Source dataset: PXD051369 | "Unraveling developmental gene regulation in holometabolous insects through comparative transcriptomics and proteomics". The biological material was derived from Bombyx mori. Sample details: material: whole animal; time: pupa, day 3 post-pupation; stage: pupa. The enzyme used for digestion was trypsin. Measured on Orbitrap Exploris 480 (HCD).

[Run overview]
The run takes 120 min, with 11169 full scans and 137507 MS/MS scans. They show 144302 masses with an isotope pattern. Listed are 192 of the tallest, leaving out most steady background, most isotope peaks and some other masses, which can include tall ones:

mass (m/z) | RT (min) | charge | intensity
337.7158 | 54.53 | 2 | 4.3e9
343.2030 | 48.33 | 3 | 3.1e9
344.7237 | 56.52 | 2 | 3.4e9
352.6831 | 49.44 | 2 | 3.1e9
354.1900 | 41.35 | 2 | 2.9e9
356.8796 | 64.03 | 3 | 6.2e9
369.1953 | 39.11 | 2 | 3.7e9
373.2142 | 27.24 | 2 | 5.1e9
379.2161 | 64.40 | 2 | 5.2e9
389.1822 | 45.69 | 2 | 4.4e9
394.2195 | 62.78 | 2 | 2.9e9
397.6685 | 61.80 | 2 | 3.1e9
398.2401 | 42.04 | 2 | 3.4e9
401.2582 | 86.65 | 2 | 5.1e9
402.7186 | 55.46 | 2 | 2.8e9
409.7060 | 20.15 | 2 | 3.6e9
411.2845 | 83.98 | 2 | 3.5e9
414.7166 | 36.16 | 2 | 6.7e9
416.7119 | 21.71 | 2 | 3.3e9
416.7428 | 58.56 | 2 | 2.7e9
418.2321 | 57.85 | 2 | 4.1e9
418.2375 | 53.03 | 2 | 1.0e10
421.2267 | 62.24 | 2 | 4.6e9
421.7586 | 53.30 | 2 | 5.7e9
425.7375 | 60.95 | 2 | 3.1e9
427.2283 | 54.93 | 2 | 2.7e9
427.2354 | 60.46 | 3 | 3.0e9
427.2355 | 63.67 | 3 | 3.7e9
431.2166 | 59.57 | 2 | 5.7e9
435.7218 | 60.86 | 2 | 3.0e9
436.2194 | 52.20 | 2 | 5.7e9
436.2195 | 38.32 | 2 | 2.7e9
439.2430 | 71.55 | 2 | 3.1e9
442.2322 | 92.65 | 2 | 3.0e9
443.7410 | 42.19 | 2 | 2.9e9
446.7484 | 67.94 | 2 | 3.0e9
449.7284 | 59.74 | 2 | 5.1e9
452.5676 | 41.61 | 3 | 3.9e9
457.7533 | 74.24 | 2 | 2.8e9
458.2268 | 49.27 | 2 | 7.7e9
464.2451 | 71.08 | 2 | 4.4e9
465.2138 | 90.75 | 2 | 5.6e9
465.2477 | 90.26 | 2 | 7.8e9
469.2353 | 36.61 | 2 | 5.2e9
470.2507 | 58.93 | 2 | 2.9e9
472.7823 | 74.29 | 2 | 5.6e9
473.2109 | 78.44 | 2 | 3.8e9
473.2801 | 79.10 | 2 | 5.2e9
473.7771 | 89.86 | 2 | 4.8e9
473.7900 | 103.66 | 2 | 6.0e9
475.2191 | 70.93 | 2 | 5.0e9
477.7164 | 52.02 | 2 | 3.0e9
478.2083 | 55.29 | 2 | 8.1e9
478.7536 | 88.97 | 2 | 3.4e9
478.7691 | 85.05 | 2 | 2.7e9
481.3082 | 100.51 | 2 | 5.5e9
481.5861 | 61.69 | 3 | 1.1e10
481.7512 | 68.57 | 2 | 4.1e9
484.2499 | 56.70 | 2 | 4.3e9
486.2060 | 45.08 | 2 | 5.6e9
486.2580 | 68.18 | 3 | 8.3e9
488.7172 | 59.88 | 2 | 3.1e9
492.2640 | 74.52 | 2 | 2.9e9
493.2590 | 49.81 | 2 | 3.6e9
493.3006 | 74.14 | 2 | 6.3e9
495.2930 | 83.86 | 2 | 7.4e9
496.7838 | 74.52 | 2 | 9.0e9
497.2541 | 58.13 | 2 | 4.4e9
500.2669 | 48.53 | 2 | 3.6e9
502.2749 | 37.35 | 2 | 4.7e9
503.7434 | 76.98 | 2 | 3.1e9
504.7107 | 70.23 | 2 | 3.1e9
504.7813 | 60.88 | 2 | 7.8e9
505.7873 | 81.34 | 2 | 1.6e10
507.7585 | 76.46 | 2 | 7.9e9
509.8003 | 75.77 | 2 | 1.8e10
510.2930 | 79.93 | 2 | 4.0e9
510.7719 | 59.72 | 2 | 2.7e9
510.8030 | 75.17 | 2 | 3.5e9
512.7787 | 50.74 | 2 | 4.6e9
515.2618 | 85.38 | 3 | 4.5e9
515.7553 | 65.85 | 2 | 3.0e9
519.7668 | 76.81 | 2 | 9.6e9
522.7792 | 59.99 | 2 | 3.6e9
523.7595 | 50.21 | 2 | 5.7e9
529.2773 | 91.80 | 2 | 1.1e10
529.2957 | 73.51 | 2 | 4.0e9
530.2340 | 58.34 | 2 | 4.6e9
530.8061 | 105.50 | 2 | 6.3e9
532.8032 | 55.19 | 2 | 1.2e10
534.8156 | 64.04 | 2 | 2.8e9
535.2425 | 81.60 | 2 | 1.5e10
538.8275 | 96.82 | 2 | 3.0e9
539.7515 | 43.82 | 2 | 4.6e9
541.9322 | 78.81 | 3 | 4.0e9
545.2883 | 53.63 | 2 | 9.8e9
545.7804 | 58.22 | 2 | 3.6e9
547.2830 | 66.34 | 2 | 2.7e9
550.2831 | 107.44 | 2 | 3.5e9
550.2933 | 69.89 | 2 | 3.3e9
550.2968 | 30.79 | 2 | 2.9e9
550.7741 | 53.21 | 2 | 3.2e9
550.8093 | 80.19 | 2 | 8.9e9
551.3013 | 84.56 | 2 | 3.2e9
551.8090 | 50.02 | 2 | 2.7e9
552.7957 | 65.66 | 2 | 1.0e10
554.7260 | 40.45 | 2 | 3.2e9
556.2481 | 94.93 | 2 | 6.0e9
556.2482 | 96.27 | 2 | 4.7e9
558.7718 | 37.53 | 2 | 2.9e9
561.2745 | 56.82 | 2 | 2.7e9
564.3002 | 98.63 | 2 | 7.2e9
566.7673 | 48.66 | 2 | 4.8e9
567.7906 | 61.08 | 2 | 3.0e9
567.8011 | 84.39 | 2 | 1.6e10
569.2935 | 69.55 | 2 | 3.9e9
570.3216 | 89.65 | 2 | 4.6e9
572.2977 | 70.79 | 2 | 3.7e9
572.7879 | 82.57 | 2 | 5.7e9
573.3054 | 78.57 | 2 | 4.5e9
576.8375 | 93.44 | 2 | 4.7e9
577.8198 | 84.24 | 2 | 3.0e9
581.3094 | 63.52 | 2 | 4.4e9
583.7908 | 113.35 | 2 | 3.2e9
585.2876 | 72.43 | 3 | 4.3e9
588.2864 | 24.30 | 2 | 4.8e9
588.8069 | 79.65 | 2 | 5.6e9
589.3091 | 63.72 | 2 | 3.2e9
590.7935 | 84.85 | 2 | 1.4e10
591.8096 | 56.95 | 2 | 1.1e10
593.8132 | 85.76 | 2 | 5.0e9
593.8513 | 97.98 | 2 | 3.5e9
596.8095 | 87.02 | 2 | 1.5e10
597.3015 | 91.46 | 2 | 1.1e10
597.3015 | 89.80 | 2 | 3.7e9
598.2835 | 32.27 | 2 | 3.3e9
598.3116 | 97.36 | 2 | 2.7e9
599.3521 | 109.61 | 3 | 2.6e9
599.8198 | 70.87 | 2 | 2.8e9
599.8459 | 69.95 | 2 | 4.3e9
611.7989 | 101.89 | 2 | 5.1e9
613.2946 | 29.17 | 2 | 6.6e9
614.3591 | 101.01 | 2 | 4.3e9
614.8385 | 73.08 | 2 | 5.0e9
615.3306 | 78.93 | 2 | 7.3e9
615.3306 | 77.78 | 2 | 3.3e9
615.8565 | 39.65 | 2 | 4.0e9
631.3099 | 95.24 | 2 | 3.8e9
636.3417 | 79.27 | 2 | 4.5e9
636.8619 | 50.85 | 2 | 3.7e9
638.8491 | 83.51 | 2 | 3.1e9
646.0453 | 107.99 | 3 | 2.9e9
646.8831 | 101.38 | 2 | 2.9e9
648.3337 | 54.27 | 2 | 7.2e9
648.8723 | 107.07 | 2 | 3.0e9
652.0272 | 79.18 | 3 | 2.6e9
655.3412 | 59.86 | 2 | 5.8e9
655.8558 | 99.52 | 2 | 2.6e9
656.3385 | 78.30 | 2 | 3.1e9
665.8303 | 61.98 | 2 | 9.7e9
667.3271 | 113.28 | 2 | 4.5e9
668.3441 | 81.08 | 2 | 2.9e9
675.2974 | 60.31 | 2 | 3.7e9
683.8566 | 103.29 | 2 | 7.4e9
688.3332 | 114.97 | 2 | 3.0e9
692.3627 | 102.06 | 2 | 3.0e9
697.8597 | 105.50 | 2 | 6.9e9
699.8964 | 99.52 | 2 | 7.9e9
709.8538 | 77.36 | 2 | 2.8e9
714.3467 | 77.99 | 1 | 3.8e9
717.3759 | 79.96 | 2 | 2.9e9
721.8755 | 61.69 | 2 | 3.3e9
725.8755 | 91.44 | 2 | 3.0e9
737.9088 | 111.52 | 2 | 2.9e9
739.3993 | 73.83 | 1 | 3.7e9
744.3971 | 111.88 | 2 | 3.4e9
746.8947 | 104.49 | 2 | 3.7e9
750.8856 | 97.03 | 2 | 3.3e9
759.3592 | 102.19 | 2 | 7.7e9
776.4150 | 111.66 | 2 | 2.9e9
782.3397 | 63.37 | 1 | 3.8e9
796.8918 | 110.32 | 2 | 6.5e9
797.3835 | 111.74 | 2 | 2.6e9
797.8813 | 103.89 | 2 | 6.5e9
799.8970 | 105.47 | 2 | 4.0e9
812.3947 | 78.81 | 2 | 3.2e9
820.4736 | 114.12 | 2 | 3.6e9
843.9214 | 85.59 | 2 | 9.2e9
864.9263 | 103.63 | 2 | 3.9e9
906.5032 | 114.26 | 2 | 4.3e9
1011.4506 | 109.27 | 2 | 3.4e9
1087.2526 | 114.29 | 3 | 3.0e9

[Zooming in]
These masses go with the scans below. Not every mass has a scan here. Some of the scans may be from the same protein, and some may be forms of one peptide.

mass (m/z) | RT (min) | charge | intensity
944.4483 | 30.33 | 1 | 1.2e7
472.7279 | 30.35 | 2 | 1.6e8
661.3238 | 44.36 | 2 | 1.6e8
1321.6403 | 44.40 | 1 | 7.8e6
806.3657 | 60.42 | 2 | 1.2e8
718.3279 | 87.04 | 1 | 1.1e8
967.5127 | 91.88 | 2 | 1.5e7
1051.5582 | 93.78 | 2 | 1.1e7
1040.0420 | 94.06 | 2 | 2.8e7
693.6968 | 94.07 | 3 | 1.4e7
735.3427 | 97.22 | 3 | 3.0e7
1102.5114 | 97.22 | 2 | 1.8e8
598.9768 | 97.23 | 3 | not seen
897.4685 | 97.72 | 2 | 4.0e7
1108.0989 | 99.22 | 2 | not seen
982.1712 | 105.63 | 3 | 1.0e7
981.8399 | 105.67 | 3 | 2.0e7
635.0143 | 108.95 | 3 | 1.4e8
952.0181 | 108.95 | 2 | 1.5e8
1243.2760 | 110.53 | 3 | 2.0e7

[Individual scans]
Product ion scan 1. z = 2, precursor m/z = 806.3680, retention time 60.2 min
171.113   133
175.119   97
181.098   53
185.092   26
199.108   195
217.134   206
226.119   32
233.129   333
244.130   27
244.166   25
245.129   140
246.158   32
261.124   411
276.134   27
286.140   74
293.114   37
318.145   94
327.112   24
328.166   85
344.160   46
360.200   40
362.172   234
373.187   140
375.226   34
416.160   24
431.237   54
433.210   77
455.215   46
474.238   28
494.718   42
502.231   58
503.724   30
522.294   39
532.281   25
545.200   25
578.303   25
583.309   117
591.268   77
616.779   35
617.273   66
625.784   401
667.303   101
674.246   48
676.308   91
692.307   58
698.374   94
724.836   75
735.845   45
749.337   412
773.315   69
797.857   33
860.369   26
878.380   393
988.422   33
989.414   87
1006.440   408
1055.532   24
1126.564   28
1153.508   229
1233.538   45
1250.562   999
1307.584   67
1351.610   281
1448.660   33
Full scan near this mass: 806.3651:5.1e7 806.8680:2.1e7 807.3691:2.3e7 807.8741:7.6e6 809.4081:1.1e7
Best candidate: YPTPFQEGTC[Carbamidomethyl]ANAR [confident]
Source protein: Apolipoprotein D (692624, A0A8R2GCQ3)
Matched peaks:
1250.562 → y11
749.337 → y7
261.124 → b2
1006.440 → y9
625.784 → y11++
878.380 → y8
233.129 → a2
1351.610 → y12
362.172 → b3
1153.508 → y10
217.134 → internal PF-CO
199.108 → internal PT
373.187 → internal PFQ
245.129 → internal PF
171.113 → internal PT-CO
667.303 → y12-H2O++
175.119 → y1
676.308 → y12++
989.414 → y9-NH3
591.268 → y5
724.836 → y13++
617.273 → y11-NH3++
502.231 → internal PFQE
431.237 → y4
181.098 → internal PT-H2O
344.160 → b3-H2O
1233.538 → y11-NH3
494.718 → y9-H2O++
360.200 → y3
616.779 → y11-H2O++
797.857 → precursor-NH3++
1448.660 → y13
988.422 → y9-H2O
246.158 → y2
503.724 → y9++
474.238 → internal TPFQ
276.134 → internal FQ
860.369 → y8-H2O

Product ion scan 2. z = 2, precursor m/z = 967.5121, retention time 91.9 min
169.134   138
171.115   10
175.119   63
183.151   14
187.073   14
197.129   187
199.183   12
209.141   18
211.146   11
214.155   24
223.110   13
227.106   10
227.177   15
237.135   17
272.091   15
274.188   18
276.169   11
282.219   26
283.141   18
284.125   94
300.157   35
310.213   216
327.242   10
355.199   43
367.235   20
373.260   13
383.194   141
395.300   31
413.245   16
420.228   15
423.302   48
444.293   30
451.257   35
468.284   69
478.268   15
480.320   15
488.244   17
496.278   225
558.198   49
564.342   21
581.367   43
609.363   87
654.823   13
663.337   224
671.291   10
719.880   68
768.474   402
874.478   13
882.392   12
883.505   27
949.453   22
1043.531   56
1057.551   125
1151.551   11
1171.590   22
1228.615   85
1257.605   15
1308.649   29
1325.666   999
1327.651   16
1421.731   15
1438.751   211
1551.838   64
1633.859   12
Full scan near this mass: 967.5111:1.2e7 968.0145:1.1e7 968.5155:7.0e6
Best candidate: GEPVILPGQC[Carbamidomethyl]DPNIAVVR [confident]
Source protein: Apolipoprotein D (692624, A0A8R2GCQ3)
Matched peaks:
1325.666 → y12
768.474 → y7
496.278 → b5
663.337 → y12++
310.213 → internal PVI
1438.751 → y13
197.129 → internal PV
383.194 → b4
169.134 → internal PV-CO
284.125 → b3
609.363 → b6
1228.615 → y11
468.284 → a5
719.880 → y13++
1551.838 → y14
175.119 → y1
1043.531 → y9
558.198 → internal PGQC[Carbamidomethyl]D
581.367 → a6
355.199 → a4
444.293 → y4
1308.649 → y12-NH3
883.505 → y8
1171.590 → y10
283.141 → internal PGQ
274.188 → y2
478.268 → b5-H2O
227.177 → internal IL
1421.731 → y13-NH3
183.151 → internal LP-CO
187.073 → b2
874.478 → y16++
654.823 → y12-NH3++
373.260 → y3
199.183 → internal IL-CO
211.146 → internal LP
171.115 → internal AV
227.106 → internal EP

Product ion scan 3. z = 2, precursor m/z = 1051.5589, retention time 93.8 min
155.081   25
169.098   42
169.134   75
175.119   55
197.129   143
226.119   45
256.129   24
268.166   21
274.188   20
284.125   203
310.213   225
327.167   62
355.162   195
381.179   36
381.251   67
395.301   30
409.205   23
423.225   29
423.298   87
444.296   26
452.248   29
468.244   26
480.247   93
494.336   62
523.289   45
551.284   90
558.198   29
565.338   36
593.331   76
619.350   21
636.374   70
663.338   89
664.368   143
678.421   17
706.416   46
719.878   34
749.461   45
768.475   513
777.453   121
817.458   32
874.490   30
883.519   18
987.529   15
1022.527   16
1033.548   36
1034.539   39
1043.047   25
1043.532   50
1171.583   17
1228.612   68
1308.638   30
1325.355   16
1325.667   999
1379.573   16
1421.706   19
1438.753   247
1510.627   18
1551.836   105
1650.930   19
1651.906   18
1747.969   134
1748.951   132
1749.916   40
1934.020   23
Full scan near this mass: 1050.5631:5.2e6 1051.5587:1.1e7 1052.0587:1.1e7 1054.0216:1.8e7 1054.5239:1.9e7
Relative to scan 2, the neutral mass is about 168.09 Da heavier. Shared peaks include scan 2's y9, y10, y11, y12, y12++, y13, y13++ and y14. Moved by the same mass: scan 2's b2 to 355.162 (b4 here), b4 to 551.284 (b6 here), b5 to 664.368 (b7 here), b6 to 777.453 (b8 here).
Best candidate: APGEPVILPGQC[Carbamidomethyl]DPNIAVVR [confident]
Source protein: Apolipoprotein D (692624, A0A8R2GCQ3)
Matched peaks:
1325.667 → y12
768.475 → y7
1438.753 → y13
310.213 → internal PVI
284.125 → internal PGE
355.162 → b4
664.368 → b7
197.129 → internal PV
1747.969 → y16
777.453 → b8
1551.836 → y14
480.247 → internal PGEPV
551.284 → b6
663.338 → y12++
423.298 → internal PVIL
593.331 → internal PGEPVI
169.134 → internal PV-CO
636.374 → a7
1228.612 → y11
381.251 → internal ILPG
327.167 → a4
175.119 → y1
1043.532 → y9
749.461 → a8
226.119 → b3
523.289 → a6
169.098 → b2
381.179 → internal PGEP
719.878 → y13++
1308.638 → y12-NH3
558.198 → internal PGQC[Carbamidomethyl]D
444.296 → y4
155.081 → internal PG
1043.047 → precursor-NH3++
1934.020 → y18
268.166 → internal LPG
274.188 → y2
1171.583 → y10

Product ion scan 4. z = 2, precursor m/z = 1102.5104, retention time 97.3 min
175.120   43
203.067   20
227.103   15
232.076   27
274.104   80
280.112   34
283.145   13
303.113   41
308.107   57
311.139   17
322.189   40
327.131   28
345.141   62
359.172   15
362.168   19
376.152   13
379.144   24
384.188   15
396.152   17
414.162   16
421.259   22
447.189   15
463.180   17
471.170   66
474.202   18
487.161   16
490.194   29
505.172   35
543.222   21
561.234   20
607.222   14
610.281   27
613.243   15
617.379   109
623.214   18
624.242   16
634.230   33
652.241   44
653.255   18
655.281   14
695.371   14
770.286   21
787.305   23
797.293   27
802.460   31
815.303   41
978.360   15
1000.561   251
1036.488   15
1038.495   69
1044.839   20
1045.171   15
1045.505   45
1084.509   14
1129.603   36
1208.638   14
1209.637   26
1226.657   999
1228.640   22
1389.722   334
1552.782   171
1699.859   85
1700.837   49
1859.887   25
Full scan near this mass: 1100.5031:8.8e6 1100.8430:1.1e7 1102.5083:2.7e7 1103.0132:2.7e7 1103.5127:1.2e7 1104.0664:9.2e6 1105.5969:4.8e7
Best candidate: SDAAC[Carbamidomethyl]FYYPEPTGQPVVFR [confident]
Source protein: Apolipoprotein D (692624, A0A8R2GCQ3)
Matched peaks:
1226.657 → y11
1389.722 → y12
1000.561 → y9
1552.782 → y13
617.379 → y5
1699.859 → y14
274.104 → b3
471.170 → internal C[Carbamidomethyl]FY
345.141 → b4
308.107 → internal C[Carbamidomethyl]F
652.241 → b6
175.120 → y1
815.303 → b7
303.113 → internal AAC[Carbamidomethyl]
322.189 → y2
1129.603 → y10
505.172 → b5
280.112 → internal C[Carbamidomethyl]F-CO
634.230 → b6-H2O
802.460 → y7
327.131 → b4-H2O
797.293 → b7-H2O
232.076 → internal AC[Carbamidomethyl]
610.281 → internal PEPTGQ
1209.637 → y11-NH3
1859.887 → y15
379.144 → internal AC[Carbamidomethyl]F
787.305 → a7
421.259 → y3
203.067 → b2
474.202 → internal FYY
311.139 → internal FY
487.161 → b5-H2O
624.242 → a6
227.103 → internal PE
978.360 → b8
384.188 → internal PTGQ
1208.638 → y11-H2O
283.145 → internal FY-CO

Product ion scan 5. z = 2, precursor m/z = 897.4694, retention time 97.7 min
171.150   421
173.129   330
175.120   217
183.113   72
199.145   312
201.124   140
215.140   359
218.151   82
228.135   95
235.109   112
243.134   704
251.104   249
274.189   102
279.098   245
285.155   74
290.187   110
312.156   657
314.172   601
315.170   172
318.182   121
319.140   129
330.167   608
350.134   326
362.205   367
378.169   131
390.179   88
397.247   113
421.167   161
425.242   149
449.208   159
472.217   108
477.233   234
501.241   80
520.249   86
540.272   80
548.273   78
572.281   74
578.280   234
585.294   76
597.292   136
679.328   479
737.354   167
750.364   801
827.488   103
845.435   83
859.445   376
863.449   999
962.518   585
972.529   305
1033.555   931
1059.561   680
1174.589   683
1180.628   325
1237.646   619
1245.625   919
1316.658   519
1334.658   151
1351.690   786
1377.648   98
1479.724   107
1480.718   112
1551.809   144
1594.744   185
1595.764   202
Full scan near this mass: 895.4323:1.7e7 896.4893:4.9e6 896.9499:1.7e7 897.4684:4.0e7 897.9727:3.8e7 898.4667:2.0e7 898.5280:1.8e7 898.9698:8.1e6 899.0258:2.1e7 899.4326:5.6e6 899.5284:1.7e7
Best candidate: LESINGFAVLATTDGSAK [confident]
Source protein: Apolipoprotein D (692624, A0A8R2GCQ3)
Matched peaks:
863.449 → y9
1033.555 → y11
750.364 → y8
1351.690 → y14
243.134 → b2
312.156 → b3-H2O
1237.646 → y13
330.167 → b3
962.518 → y10
679.328 → y7
362.205 → y4
215.140 → a2
1180.628 → y12
578.280 → y6
477.233 → y5
1334.658 → y14-NH3
425.242 → b4-H2O
1551.809 → y16
201.124 → y2-NH3
597.292 → b6-NH3
319.140 → internal NGF
318.182 → internal FAV
228.135 → internal IN
390.179 → internal NGFA
845.435 → y9-H2O
218.151 → y2
540.272 → b5-NH3
285.155 → internal ING

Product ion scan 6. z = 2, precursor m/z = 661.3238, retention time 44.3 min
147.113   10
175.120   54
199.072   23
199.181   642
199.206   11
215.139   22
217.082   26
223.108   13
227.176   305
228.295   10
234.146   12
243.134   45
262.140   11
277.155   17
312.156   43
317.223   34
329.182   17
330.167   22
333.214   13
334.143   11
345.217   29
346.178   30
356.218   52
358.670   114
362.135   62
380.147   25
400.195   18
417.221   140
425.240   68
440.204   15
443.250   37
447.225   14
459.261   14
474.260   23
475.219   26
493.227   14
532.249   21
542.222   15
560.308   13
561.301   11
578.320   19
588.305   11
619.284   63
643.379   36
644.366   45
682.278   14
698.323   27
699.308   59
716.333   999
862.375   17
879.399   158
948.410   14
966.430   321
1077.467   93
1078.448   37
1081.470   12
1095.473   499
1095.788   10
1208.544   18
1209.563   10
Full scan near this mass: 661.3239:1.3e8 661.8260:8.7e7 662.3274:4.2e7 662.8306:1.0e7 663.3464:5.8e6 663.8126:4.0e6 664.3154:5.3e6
Best candidate: LIESYPSDNQR [confident]
Source protein: Apolipoprotein D (692624, A0A8R2GCQ3)
Matched peaks:
716.333 → y6
199.181 → a2
1095.473 → y9
966.430 → y8
227.176 → b2
879.399 → y7
417.221 → y3
358.670 → y6++
1077.467 → y9-H2O
425.240 → b4-H2O
619.284 → y5
362.135 → internal ESY-H2O
699.308 → y6-NH3
175.120 → y1
356.218 → b3
243.134 → internal IE
312.156 → internal IES-H2O
1078.448 → y9-NH3
443.250 → b4
698.323 → y6-H2O
217.082 → internal ES
380.147 → internal ESY
199.072 → internal ES-H2O
215.139 → internal IE-CO
330.167 → internal IES
532.249 → y4
400.195 → y3-NH3
862.375 → y7-NH3
440.204 → y7++
542.222 → internal PSDNQ
493.227 → internal IESY
588.305 → b5-H2O

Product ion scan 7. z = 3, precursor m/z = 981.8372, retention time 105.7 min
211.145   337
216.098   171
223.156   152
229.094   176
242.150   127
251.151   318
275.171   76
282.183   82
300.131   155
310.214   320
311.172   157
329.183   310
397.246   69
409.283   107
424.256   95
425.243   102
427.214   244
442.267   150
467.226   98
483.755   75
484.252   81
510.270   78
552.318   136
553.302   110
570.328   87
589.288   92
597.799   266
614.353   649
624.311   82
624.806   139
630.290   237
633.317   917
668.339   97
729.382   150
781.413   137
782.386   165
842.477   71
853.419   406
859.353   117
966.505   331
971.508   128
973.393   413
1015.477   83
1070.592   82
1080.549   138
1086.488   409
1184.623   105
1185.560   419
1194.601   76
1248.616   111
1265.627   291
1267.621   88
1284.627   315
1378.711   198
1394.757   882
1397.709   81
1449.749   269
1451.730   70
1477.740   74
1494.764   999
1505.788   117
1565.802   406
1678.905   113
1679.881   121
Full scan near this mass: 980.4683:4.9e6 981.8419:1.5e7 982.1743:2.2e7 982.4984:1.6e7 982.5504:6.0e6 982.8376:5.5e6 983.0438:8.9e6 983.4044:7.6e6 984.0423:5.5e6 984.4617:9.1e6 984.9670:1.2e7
Best candidate: HLSTASANAINNAIAPIVVLNNDYYER [confident]
Source protein: Apolipoprotein D (692624, A0A8R2GCQ3)
Matched peaks:
1494.764 → y12
633.317 → b13++
1185.560 → y9
1086.488 → y8
1565.802 → y13
853.419 → b9
211.145 → internal PI
966.505 → b10
310.214 → internal PIV
251.151 → b2
1284.627 → y10
1265.627 → b13
1449.749 → b15
597.799 → b12++
427.214 → b9++
630.290 → y4
1378.711 → b14
229.094 → internal NN
782.386 → b8
300.131 → internal NNA
223.156 → a2
624.806 → b13-NH3++
1080.549 → b11
859.353 → y6
409.283 → internal PIVV
467.226 → y3
668.339 → b7
589.288 → b12-NH3++
624.311 → b13-H2O++
282.183 → internal IAP
1397.709 → y11
484.252 → b10++ 13C
510.270 → b5
1194.601 → b12
483.755 → b10++
1477.740 → y12-NH3

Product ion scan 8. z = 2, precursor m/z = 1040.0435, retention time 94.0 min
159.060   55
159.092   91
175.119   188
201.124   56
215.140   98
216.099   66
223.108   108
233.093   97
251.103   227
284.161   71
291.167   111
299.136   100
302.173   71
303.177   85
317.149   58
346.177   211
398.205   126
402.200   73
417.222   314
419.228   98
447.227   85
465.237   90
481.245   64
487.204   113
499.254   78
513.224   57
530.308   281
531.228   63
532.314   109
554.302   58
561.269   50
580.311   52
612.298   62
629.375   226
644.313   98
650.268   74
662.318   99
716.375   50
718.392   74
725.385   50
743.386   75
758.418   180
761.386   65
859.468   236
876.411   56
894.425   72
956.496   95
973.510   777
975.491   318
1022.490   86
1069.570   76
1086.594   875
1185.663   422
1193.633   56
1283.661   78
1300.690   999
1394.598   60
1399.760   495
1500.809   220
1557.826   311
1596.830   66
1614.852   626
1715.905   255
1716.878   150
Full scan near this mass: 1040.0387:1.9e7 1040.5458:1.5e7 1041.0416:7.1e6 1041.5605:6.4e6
Best candidate: YSLTGGTVDVINTEVINQR [confident]
Source protein: Apolipoprotein D (692624, A0A8R2GCQ3)
Matched peaks:
1300.690 → y11
1086.594 → y9
973.510 → y8
1614.852 → y15
1399.760 → y12
1185.663 → y10
417.222 → y3
1557.826 → y14
530.308 → y4
1715.905 → y16
859.468 → y7
251.103 → b2
629.375 → y5
1500.809 → y13
346.177 → b3-H2O
175.119 → y1
758.418 → y6
223.108 → a2
662.318 → b7-H2O
215.140 → internal LT
233.093 → b2-H2O
465.237 → b4
303.177 → y2
447.227 → b4-H2O
1283.661 → y11-NH3
1069.570 → y9-NH3
894.425 → b9
302.173 → internal SLT
284.161 → internal SLT-H2O
1596.830 → y15-H2O
216.099 → internal NT
761.386 → b8-H2O
317.149 → internal TGGT
876.411 → b9-H2O
201.124 → internal SL
561.269 → b6-H2O

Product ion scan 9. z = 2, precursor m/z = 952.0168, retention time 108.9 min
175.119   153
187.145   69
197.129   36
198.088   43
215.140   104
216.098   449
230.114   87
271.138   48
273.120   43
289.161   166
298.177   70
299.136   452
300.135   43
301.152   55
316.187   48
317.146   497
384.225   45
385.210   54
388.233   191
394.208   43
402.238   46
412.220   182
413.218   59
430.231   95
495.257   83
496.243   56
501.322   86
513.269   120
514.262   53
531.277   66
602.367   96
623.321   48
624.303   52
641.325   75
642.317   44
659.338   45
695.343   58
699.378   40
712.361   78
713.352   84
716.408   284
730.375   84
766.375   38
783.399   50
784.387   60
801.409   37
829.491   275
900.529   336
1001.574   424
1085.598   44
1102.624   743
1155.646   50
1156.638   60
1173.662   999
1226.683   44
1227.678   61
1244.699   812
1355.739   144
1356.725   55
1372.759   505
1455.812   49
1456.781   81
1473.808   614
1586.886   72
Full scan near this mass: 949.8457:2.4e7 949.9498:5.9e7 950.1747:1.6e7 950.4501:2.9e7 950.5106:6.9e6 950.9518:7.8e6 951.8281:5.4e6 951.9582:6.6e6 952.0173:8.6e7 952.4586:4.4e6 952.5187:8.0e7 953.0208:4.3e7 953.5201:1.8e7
Best candidate: TNTLTQAATTAINTIVNR [confident]
Source protein: Apolipoprotein D (692624, A0A8R2GCQ3)
Matched peaks:
1173.662 → y11
1244.699 → y12
1102.624 → y10
1473.808 → y14
1372.759 → y13
317.146 → b3
299.136 → b3-H2O
216.098 → b2
1001.574 → y9
900.529 → y8
716.408 → y6
829.491 → y7
388.233 → y3
412.220 → b4-H2O
289.161 → y2
175.119 → y1
1355.739 → y13-NH3
513.269 → b5-H2O
215.140 → internal TL
602.367 → y5
430.231 → b4
230.114 → internal TQ
730.375 → b7
713.352 → b7-NH3
1456.781 → y14-NH3
712.361 → b7-H2O
641.325 → b6-H2O
1586.886 → y15
298.177 → internal TLT-H2O
187.145 → internal TL-CO
531.277 → b5
1227.678 → y12-NH3
784.387 → b8-NH3
1156.638 → y11-NH3
301.152 → internal TQA
1155.646 → y11-H2O
783.399 → b8-H2O
316.187 → internal TLT
402.238 → a4
659.338 → b6
642.317 → b6-NH3
1226.683 → y12-H2O
1085.598 → y10-NH3
198.088 → b2-H2O
699.378 → y6-NH3
801.409 → b8
197.129 → internal TL-H2O

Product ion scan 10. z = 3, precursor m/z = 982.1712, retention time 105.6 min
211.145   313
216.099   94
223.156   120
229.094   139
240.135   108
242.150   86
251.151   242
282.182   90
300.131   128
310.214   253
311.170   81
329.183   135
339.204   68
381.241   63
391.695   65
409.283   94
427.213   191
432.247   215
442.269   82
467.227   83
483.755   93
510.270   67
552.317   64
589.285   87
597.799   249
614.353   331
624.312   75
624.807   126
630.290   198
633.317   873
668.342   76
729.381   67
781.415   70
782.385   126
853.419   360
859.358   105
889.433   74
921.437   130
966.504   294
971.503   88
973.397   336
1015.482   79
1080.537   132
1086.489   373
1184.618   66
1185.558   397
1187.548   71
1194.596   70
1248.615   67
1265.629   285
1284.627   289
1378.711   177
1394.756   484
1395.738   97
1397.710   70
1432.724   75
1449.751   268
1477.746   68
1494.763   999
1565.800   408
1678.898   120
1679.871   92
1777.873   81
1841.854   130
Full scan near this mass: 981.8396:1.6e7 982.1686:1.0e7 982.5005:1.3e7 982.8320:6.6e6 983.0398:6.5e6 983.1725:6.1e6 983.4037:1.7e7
Best candidate: HLSTASANAINNAIAPIVVLNNDYYER picked at isotope +1 [confident]
Source protein: Apolipoprotein D (692624, A0A8R2GCQ3)
Matched peaks:
1494.763 → y12
633.317 → b13++
1565.800 → y13
1185.558 → y9
1086.489 → y8
853.419 → b9
973.397 → y7
211.145 → internal PI
966.504 → b10
1284.627 → y10
1265.629 → b13
1449.751 → b15
310.214 → internal PIV
597.799 → b12++
251.151 → b2
630.290 → y4
427.213 → b9++
1378.711 → b14
229.094 → internal NN
1080.537 → b11
300.131 → internal NNA
624.807 → b13-NH3++
782.385 → b8
223.156 → a2
1678.898 → y14
859.358 → y6
409.283 → internal PIVV
483.755 → b10++
282.182 → internal IAP
589.285 → b12-NH3++
467.227 → y3
668.342 → b7
624.312 → b13-H2O++
1432.724 → b15-NH3
1194.596 → b12
1397.710 → y11
1477.746 → y12-NH3
510.270 → b5
391.695 → b8++

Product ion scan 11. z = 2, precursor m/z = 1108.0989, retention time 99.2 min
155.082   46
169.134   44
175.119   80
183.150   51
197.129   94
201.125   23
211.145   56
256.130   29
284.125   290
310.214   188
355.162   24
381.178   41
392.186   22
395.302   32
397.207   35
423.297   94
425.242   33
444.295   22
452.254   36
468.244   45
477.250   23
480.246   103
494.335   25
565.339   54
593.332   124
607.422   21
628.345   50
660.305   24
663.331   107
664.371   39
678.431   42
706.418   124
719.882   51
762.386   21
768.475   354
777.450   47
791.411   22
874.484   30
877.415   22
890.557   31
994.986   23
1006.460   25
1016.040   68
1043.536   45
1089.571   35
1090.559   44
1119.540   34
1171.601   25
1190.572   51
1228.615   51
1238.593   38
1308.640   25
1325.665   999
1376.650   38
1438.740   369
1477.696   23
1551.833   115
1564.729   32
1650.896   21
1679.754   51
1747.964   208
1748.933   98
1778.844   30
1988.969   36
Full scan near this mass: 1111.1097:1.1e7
Compared with scan 3, this peptide measures about 113.08 Da heavier. Recurring here: that scan's y10, y11, y12, y12++, y13, y13++, y14 and y16. Moved by the same mass: that scan's b4 to 468.244 (b5 here), b6 to 664.371 (b7 here), b7 to 777.450 (b8 here).
Best candidate: LAPGEPVILPGQC[Carbamidomethyl]DPNIAVVR [confident]
Source protein: Apolipoprotein D (692624, A0A8R2GCQ3)
Matched peaks:
1325.665 → y12
1438.740 → y13
768.475 → y7
284.125 → internal PGE
1747.964 → y16
310.214 → internal PVI
593.332 → internal PGEPVI
1551.833 → y14
663.331 → y12++
480.246 → internal PGEPV
197.129 → internal PV
423.297 → internal PVIL
175.119 → y1
1016.040 → y19++
211.145 → internal LP
183.150 → internal LP-CO
719.882 → y13++
1228.615 → y11
777.450 → b8
155.082 → internal PG
468.244 → b5
1043.536 → y9
169.134 → internal PV-CO
381.178 → internal PGEP
664.371 → b7
874.484 → y16++
1171.601 → y10
1308.640 → y12-NH3
355.162 → internal APGE
444.295 → y4
1650.896 → y15

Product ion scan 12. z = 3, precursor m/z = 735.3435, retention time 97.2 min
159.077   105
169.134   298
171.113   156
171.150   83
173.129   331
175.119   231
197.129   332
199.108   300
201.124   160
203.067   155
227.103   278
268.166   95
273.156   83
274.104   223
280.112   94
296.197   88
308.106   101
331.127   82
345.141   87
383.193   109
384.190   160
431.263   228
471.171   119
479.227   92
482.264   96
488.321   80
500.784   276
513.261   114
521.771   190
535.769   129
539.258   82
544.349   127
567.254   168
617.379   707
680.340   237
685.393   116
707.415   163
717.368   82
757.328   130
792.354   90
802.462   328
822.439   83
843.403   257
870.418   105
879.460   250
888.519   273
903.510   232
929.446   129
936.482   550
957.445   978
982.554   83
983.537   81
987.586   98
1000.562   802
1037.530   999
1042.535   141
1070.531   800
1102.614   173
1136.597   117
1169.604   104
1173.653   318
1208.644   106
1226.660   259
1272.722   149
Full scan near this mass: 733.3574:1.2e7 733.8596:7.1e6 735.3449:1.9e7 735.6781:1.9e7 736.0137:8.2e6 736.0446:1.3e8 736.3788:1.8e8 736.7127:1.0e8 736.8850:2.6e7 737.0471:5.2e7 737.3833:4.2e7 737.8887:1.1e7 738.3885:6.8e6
The same neutral mass as scan 4, at another charge and at about the same time. The peaks in common include scan 4's b2, b3, b4, y1, y5, y7, y9 and y11.
Best candidate: SDAAC[Carbamidomethyl]FYYPEPTGQPVVFR [confident]
Source protein: Apolipoprotein D (692624, A0A8R2GCQ3)
Matched peaks:
957.445 → y16-NH3++
1000.562 → y9
617.379 → y5
802.462 → y7
500.784 → y9++
1226.660 → y11
903.510 → y8
175.119 → y1
274.104 → b3
384.190 → internal PTGQ
203.067 → b2
471.171 → internal C[Carbamidomethyl]FY
1208.644 → y11-H2O
296.197 → internal PVV
345.141 → b4
982.554 → y9-H2O
983.537 → y9-NH3
Likely also present: SINDHLYNLVTGGDYINAVK (3+, m/z 736.04): b2 201.124, y4 431.263, y5 544.349, b5 567.254, b6 680.340, y6 707.415, y7 822.439, b7 843.403, y8 879.460, y9 936.482, y10 1037.530, b9 1070.531, y11 1136.597, b10 1169.604

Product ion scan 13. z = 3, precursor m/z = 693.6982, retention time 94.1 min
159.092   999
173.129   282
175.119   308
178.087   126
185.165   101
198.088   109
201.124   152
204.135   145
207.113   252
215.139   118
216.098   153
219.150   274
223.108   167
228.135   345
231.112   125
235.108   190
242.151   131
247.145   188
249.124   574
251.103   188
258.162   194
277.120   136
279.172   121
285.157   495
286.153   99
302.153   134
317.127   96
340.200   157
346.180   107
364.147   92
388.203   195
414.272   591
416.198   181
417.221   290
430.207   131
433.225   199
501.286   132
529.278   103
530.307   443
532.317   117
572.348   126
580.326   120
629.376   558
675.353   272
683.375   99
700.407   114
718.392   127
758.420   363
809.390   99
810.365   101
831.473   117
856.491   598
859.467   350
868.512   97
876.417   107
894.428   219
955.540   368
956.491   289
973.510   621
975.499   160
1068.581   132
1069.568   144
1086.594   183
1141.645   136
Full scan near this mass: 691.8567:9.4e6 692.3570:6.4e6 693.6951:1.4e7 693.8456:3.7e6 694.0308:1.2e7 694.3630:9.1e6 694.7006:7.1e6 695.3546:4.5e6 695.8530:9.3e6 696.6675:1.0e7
Same neutral mass as scan 8, at another charge and at about the same time. Recurring here: that scan's y1, y3, y4, y5, y6, y7, y8 and y9.
Best candidate: YSLTGGTVDVINTEVINQR [confident]
Source protein: Apolipoprotein D (692624, A0A8R2GCQ3)
Matched peaks:
973.510 → y8
629.376 → y5
530.307 → y4
758.420 → y6
859.467 → y7
175.119 → y1
417.221 → y3
956.491 → y8-NH3
894.428 → b9
251.103 → b2
1086.594 → y9
223.108 → a2
216.098 → internal TGG
1069.568 → y9-NH3
1068.581 → y9-H2O
198.088 → internal TGG-H2O
346.180 → b3-H2O
876.417 → b9-H2O
286.153 → y2-NH3

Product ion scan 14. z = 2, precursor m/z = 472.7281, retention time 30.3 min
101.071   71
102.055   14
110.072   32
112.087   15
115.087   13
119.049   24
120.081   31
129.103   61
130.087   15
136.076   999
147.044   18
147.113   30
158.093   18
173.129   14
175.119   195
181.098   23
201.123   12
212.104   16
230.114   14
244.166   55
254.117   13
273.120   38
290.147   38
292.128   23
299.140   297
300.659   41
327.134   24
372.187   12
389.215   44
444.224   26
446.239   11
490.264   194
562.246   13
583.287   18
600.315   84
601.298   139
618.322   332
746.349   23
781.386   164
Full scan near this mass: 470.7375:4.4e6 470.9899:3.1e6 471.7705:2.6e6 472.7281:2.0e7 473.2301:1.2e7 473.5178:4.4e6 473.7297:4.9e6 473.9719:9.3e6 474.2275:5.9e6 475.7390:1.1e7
Best candidate: YYQTVDR [confident]
Source protein: Apolipoprotein D (692624, A0A8R2GCQ3)
Matched peaks:
136.076 → immonium Y
618.322 → y5
299.140 → a2
175.119 → y1
490.264 → y4
781.386 → y6
601.298 → y5-NH3
600.315 → y5-H2O
101.071 → immonium Q
389.215 → y3
300.659 → y5-H2O++
273.120 → y2-NH3
290.147 → y2
327.134 → b2
292.128 → internal YQ
158.093 → y1-NH3
212.104 → internal QT-H2O
112.087 → immonium R-NH3
173.129 → internal TV-CO
230.114 → internal QT
372.187 → y3-NH3
201.123 → internal TV

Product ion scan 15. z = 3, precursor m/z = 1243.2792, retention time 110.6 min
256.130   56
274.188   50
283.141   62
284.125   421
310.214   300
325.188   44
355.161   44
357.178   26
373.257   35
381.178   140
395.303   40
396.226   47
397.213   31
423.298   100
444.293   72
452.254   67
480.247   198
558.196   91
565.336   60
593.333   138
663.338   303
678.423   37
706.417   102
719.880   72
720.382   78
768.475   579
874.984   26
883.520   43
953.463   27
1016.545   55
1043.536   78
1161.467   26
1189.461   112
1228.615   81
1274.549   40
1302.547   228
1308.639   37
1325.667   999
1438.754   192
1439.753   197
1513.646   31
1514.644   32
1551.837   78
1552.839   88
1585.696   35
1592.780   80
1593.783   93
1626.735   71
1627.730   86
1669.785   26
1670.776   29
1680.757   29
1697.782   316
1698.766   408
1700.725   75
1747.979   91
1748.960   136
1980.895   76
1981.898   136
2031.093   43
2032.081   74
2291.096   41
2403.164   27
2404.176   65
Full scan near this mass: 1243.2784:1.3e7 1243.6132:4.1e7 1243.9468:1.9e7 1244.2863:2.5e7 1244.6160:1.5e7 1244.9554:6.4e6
Against scan 11, this peptide measures about 1512.63 Da heavier. The peaks in common include that scan's y7, y9, y11, y12, y12++, y13, y13++ and y14. Moved by the same mass: that scan's b5 to 1980.895 (b18 here).
Best candidate: IDQSDDAC[Carbamidomethyl]FHLPNLAPGEPVILPGQC[Carbamidomethyl]DPNIAVVR [probable]
Source protein: Apolipoprotein D (692624, A0A8R2GCQ3)
Matched peaks:
1325.667 → y12
768.475 → y7
284.125 → internal PGE
663.338 → y12++
310.214 → internal PVI
1302.547 → b11
480.247 → internal PGEPV
1439.753 → y13 13C
1438.754 → y13
381.178 → internal PGEP
593.333 → internal PGEPVI
1981.898 → b18 13C
1189.461 → b10
423.298 → internal PVIL
558.196 → internal PGQC[Carbamidomethyl]D
1552.839 → y14 13C
1627.730 → b14 13C
1228.615 → y11
720.382 → y13++ 13C
1551.837 → y14
1043.536 → y9
1980.895 → b18
2032.081 → y19 13C
719.880 → y13++
444.293 → y4
1626.735 → b14
2404.176 → b22 13C
283.141 → internal PGQ
274.188 → y2
396.226 → internal PNLA
325.188 → internal LPN
355.161 → internal APGE
2031.093 → y19
1274.549 → a11
1308.639 → y12-NH3
373.257 → y3
1514.644 → b13 13C
1513.646 → b13
2403.164 → b22
1669.785 → b31-NH3++
357.178 → b3
1161.467 → a10

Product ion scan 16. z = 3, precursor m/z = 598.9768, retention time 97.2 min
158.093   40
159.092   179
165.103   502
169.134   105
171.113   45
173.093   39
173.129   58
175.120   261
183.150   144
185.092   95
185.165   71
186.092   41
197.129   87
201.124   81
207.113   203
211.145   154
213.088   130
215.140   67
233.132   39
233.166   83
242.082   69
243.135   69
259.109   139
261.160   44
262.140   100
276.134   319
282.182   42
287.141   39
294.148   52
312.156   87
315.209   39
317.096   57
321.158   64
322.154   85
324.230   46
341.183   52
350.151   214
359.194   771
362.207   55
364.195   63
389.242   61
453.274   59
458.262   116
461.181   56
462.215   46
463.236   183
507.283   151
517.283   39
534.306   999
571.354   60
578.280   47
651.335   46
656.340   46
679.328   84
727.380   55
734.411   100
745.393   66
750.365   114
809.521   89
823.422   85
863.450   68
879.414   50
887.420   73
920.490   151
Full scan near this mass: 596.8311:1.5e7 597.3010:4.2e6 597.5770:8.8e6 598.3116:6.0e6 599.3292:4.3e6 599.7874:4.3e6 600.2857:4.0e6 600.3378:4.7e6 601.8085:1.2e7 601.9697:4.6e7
Against scan 5, the neutral mass is about 0.98 Da heavier. Shared peaks include that scan's b2, y4, y6, y7, y8 and y9.
Best candidate: LESIN[Deamidated]GFAVLATTDGSAK [likely]
Source protein: Apolipoprotein D (692624, A0A8R2GCQ3), if the peptide is right
Matched peaks:
750.365 → y8
312.156 → b3-H2O
679.328 → y7
201.124 → y2-NH3
243.135 → b2
863.450 → y9
215.140 → a2
362.207 → y4
578.280 → y6
517.283 → y11++
173.093 → y4-NH3++

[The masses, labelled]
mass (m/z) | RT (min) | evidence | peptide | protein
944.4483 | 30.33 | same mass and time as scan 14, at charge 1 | YYQTVDR | Apolipoprotein D (A0A8R2GCQ3)
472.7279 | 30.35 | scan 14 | YYQTVDR | Apolipoprotein D (A0A8R2GCQ3)
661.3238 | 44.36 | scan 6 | LIESYPSDNQR | Apolipoprotein D (A0A8R2GCQ3)
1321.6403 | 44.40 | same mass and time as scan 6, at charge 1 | LIESYPSDNQR | Apolipoprotein D (A0A8R2GCQ3)
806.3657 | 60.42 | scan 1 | YPTPFQEGTC[Carbamidomethyl]ANAR | Apolipoprotein D (A0A8R2GCQ3)
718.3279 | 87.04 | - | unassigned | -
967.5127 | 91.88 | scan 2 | GEPVILPGQC[Carbamidomethyl]DPNIAVVR | Apolipoprotein D (A0A8R2GCQ3)
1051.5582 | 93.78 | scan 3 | APGEPVILPGQC[Carbamidomethyl]DPNIAVVR | Apolipoprotein D (A0A8R2GCQ3)
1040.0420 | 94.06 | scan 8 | YSLTGGTVDVINTEVINQR | Apolipoprotein D (A0A8R2GCQ3)
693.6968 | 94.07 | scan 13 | YSLTGGTVDVINTEVINQR | Apolipoprotein D (A0A8R2GCQ3)
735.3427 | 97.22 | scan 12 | SDAAC[Carbamidomethyl]FYYPEPTGQPVVFR | Apolipoprotein D (A0A8R2GCQ3)
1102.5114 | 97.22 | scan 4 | SDAAC[Carbamidomethyl]FYYPEPTGQPVVFR | Apolipoprotein D (A0A8R2GCQ3)
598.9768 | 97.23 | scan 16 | LESIN[Deamidated]GFAVLATTDGSAK (uncertain) | Apolipoprotein D (A0A8R2GCQ3), if the peptide is right
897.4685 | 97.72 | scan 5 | LESINGFAVLATTDGSAK | Apolipoprotein D (A0A8R2GCQ3)
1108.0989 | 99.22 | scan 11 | LAPGEPVILPGQC[Carbamidomethyl]DPNIAVVR | Apolipoprotein D (A0A8R2GCQ3)
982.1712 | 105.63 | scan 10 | HLSTASANAINNAIAPIVVLNNDYYER picked at isotope +1 | Apolipoprotein D (A0A8R2GCQ3)
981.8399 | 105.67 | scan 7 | HLSTASANAINNAIAPIVVLNNDYYER | Apolipoprotein D (A0A8R2GCQ3)
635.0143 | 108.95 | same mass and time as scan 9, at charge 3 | TNTLTQAATTAINTIVNR | Apolipoprotein D (A0A8R2GCQ3)
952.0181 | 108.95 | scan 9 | TNTLTQAATTAINTIVNR | Apolipoprotein D (A0A8R2GCQ3)
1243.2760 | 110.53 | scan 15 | IDQSDDAC[Carbamidomethyl]FHLPNLAPGEPVILPGQC[Carbamidomethyl]DPNIAVVR | Apolipoprotein D (A0A8R2GCQ3)

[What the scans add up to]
- Scans 1, 2, 3, 4, 5, 6, 7, 8, 9, 10, 11, 12, 13, 14 and 15: 12 peptides of Apolipoprotein D (692624, A0A8R2GCQ3). These scans cover residues 1768-1828, 1841-1851, 1944-1961, 1969-1994 and 2022-2072 of its 3433 residues. Scan 16 may belong here too.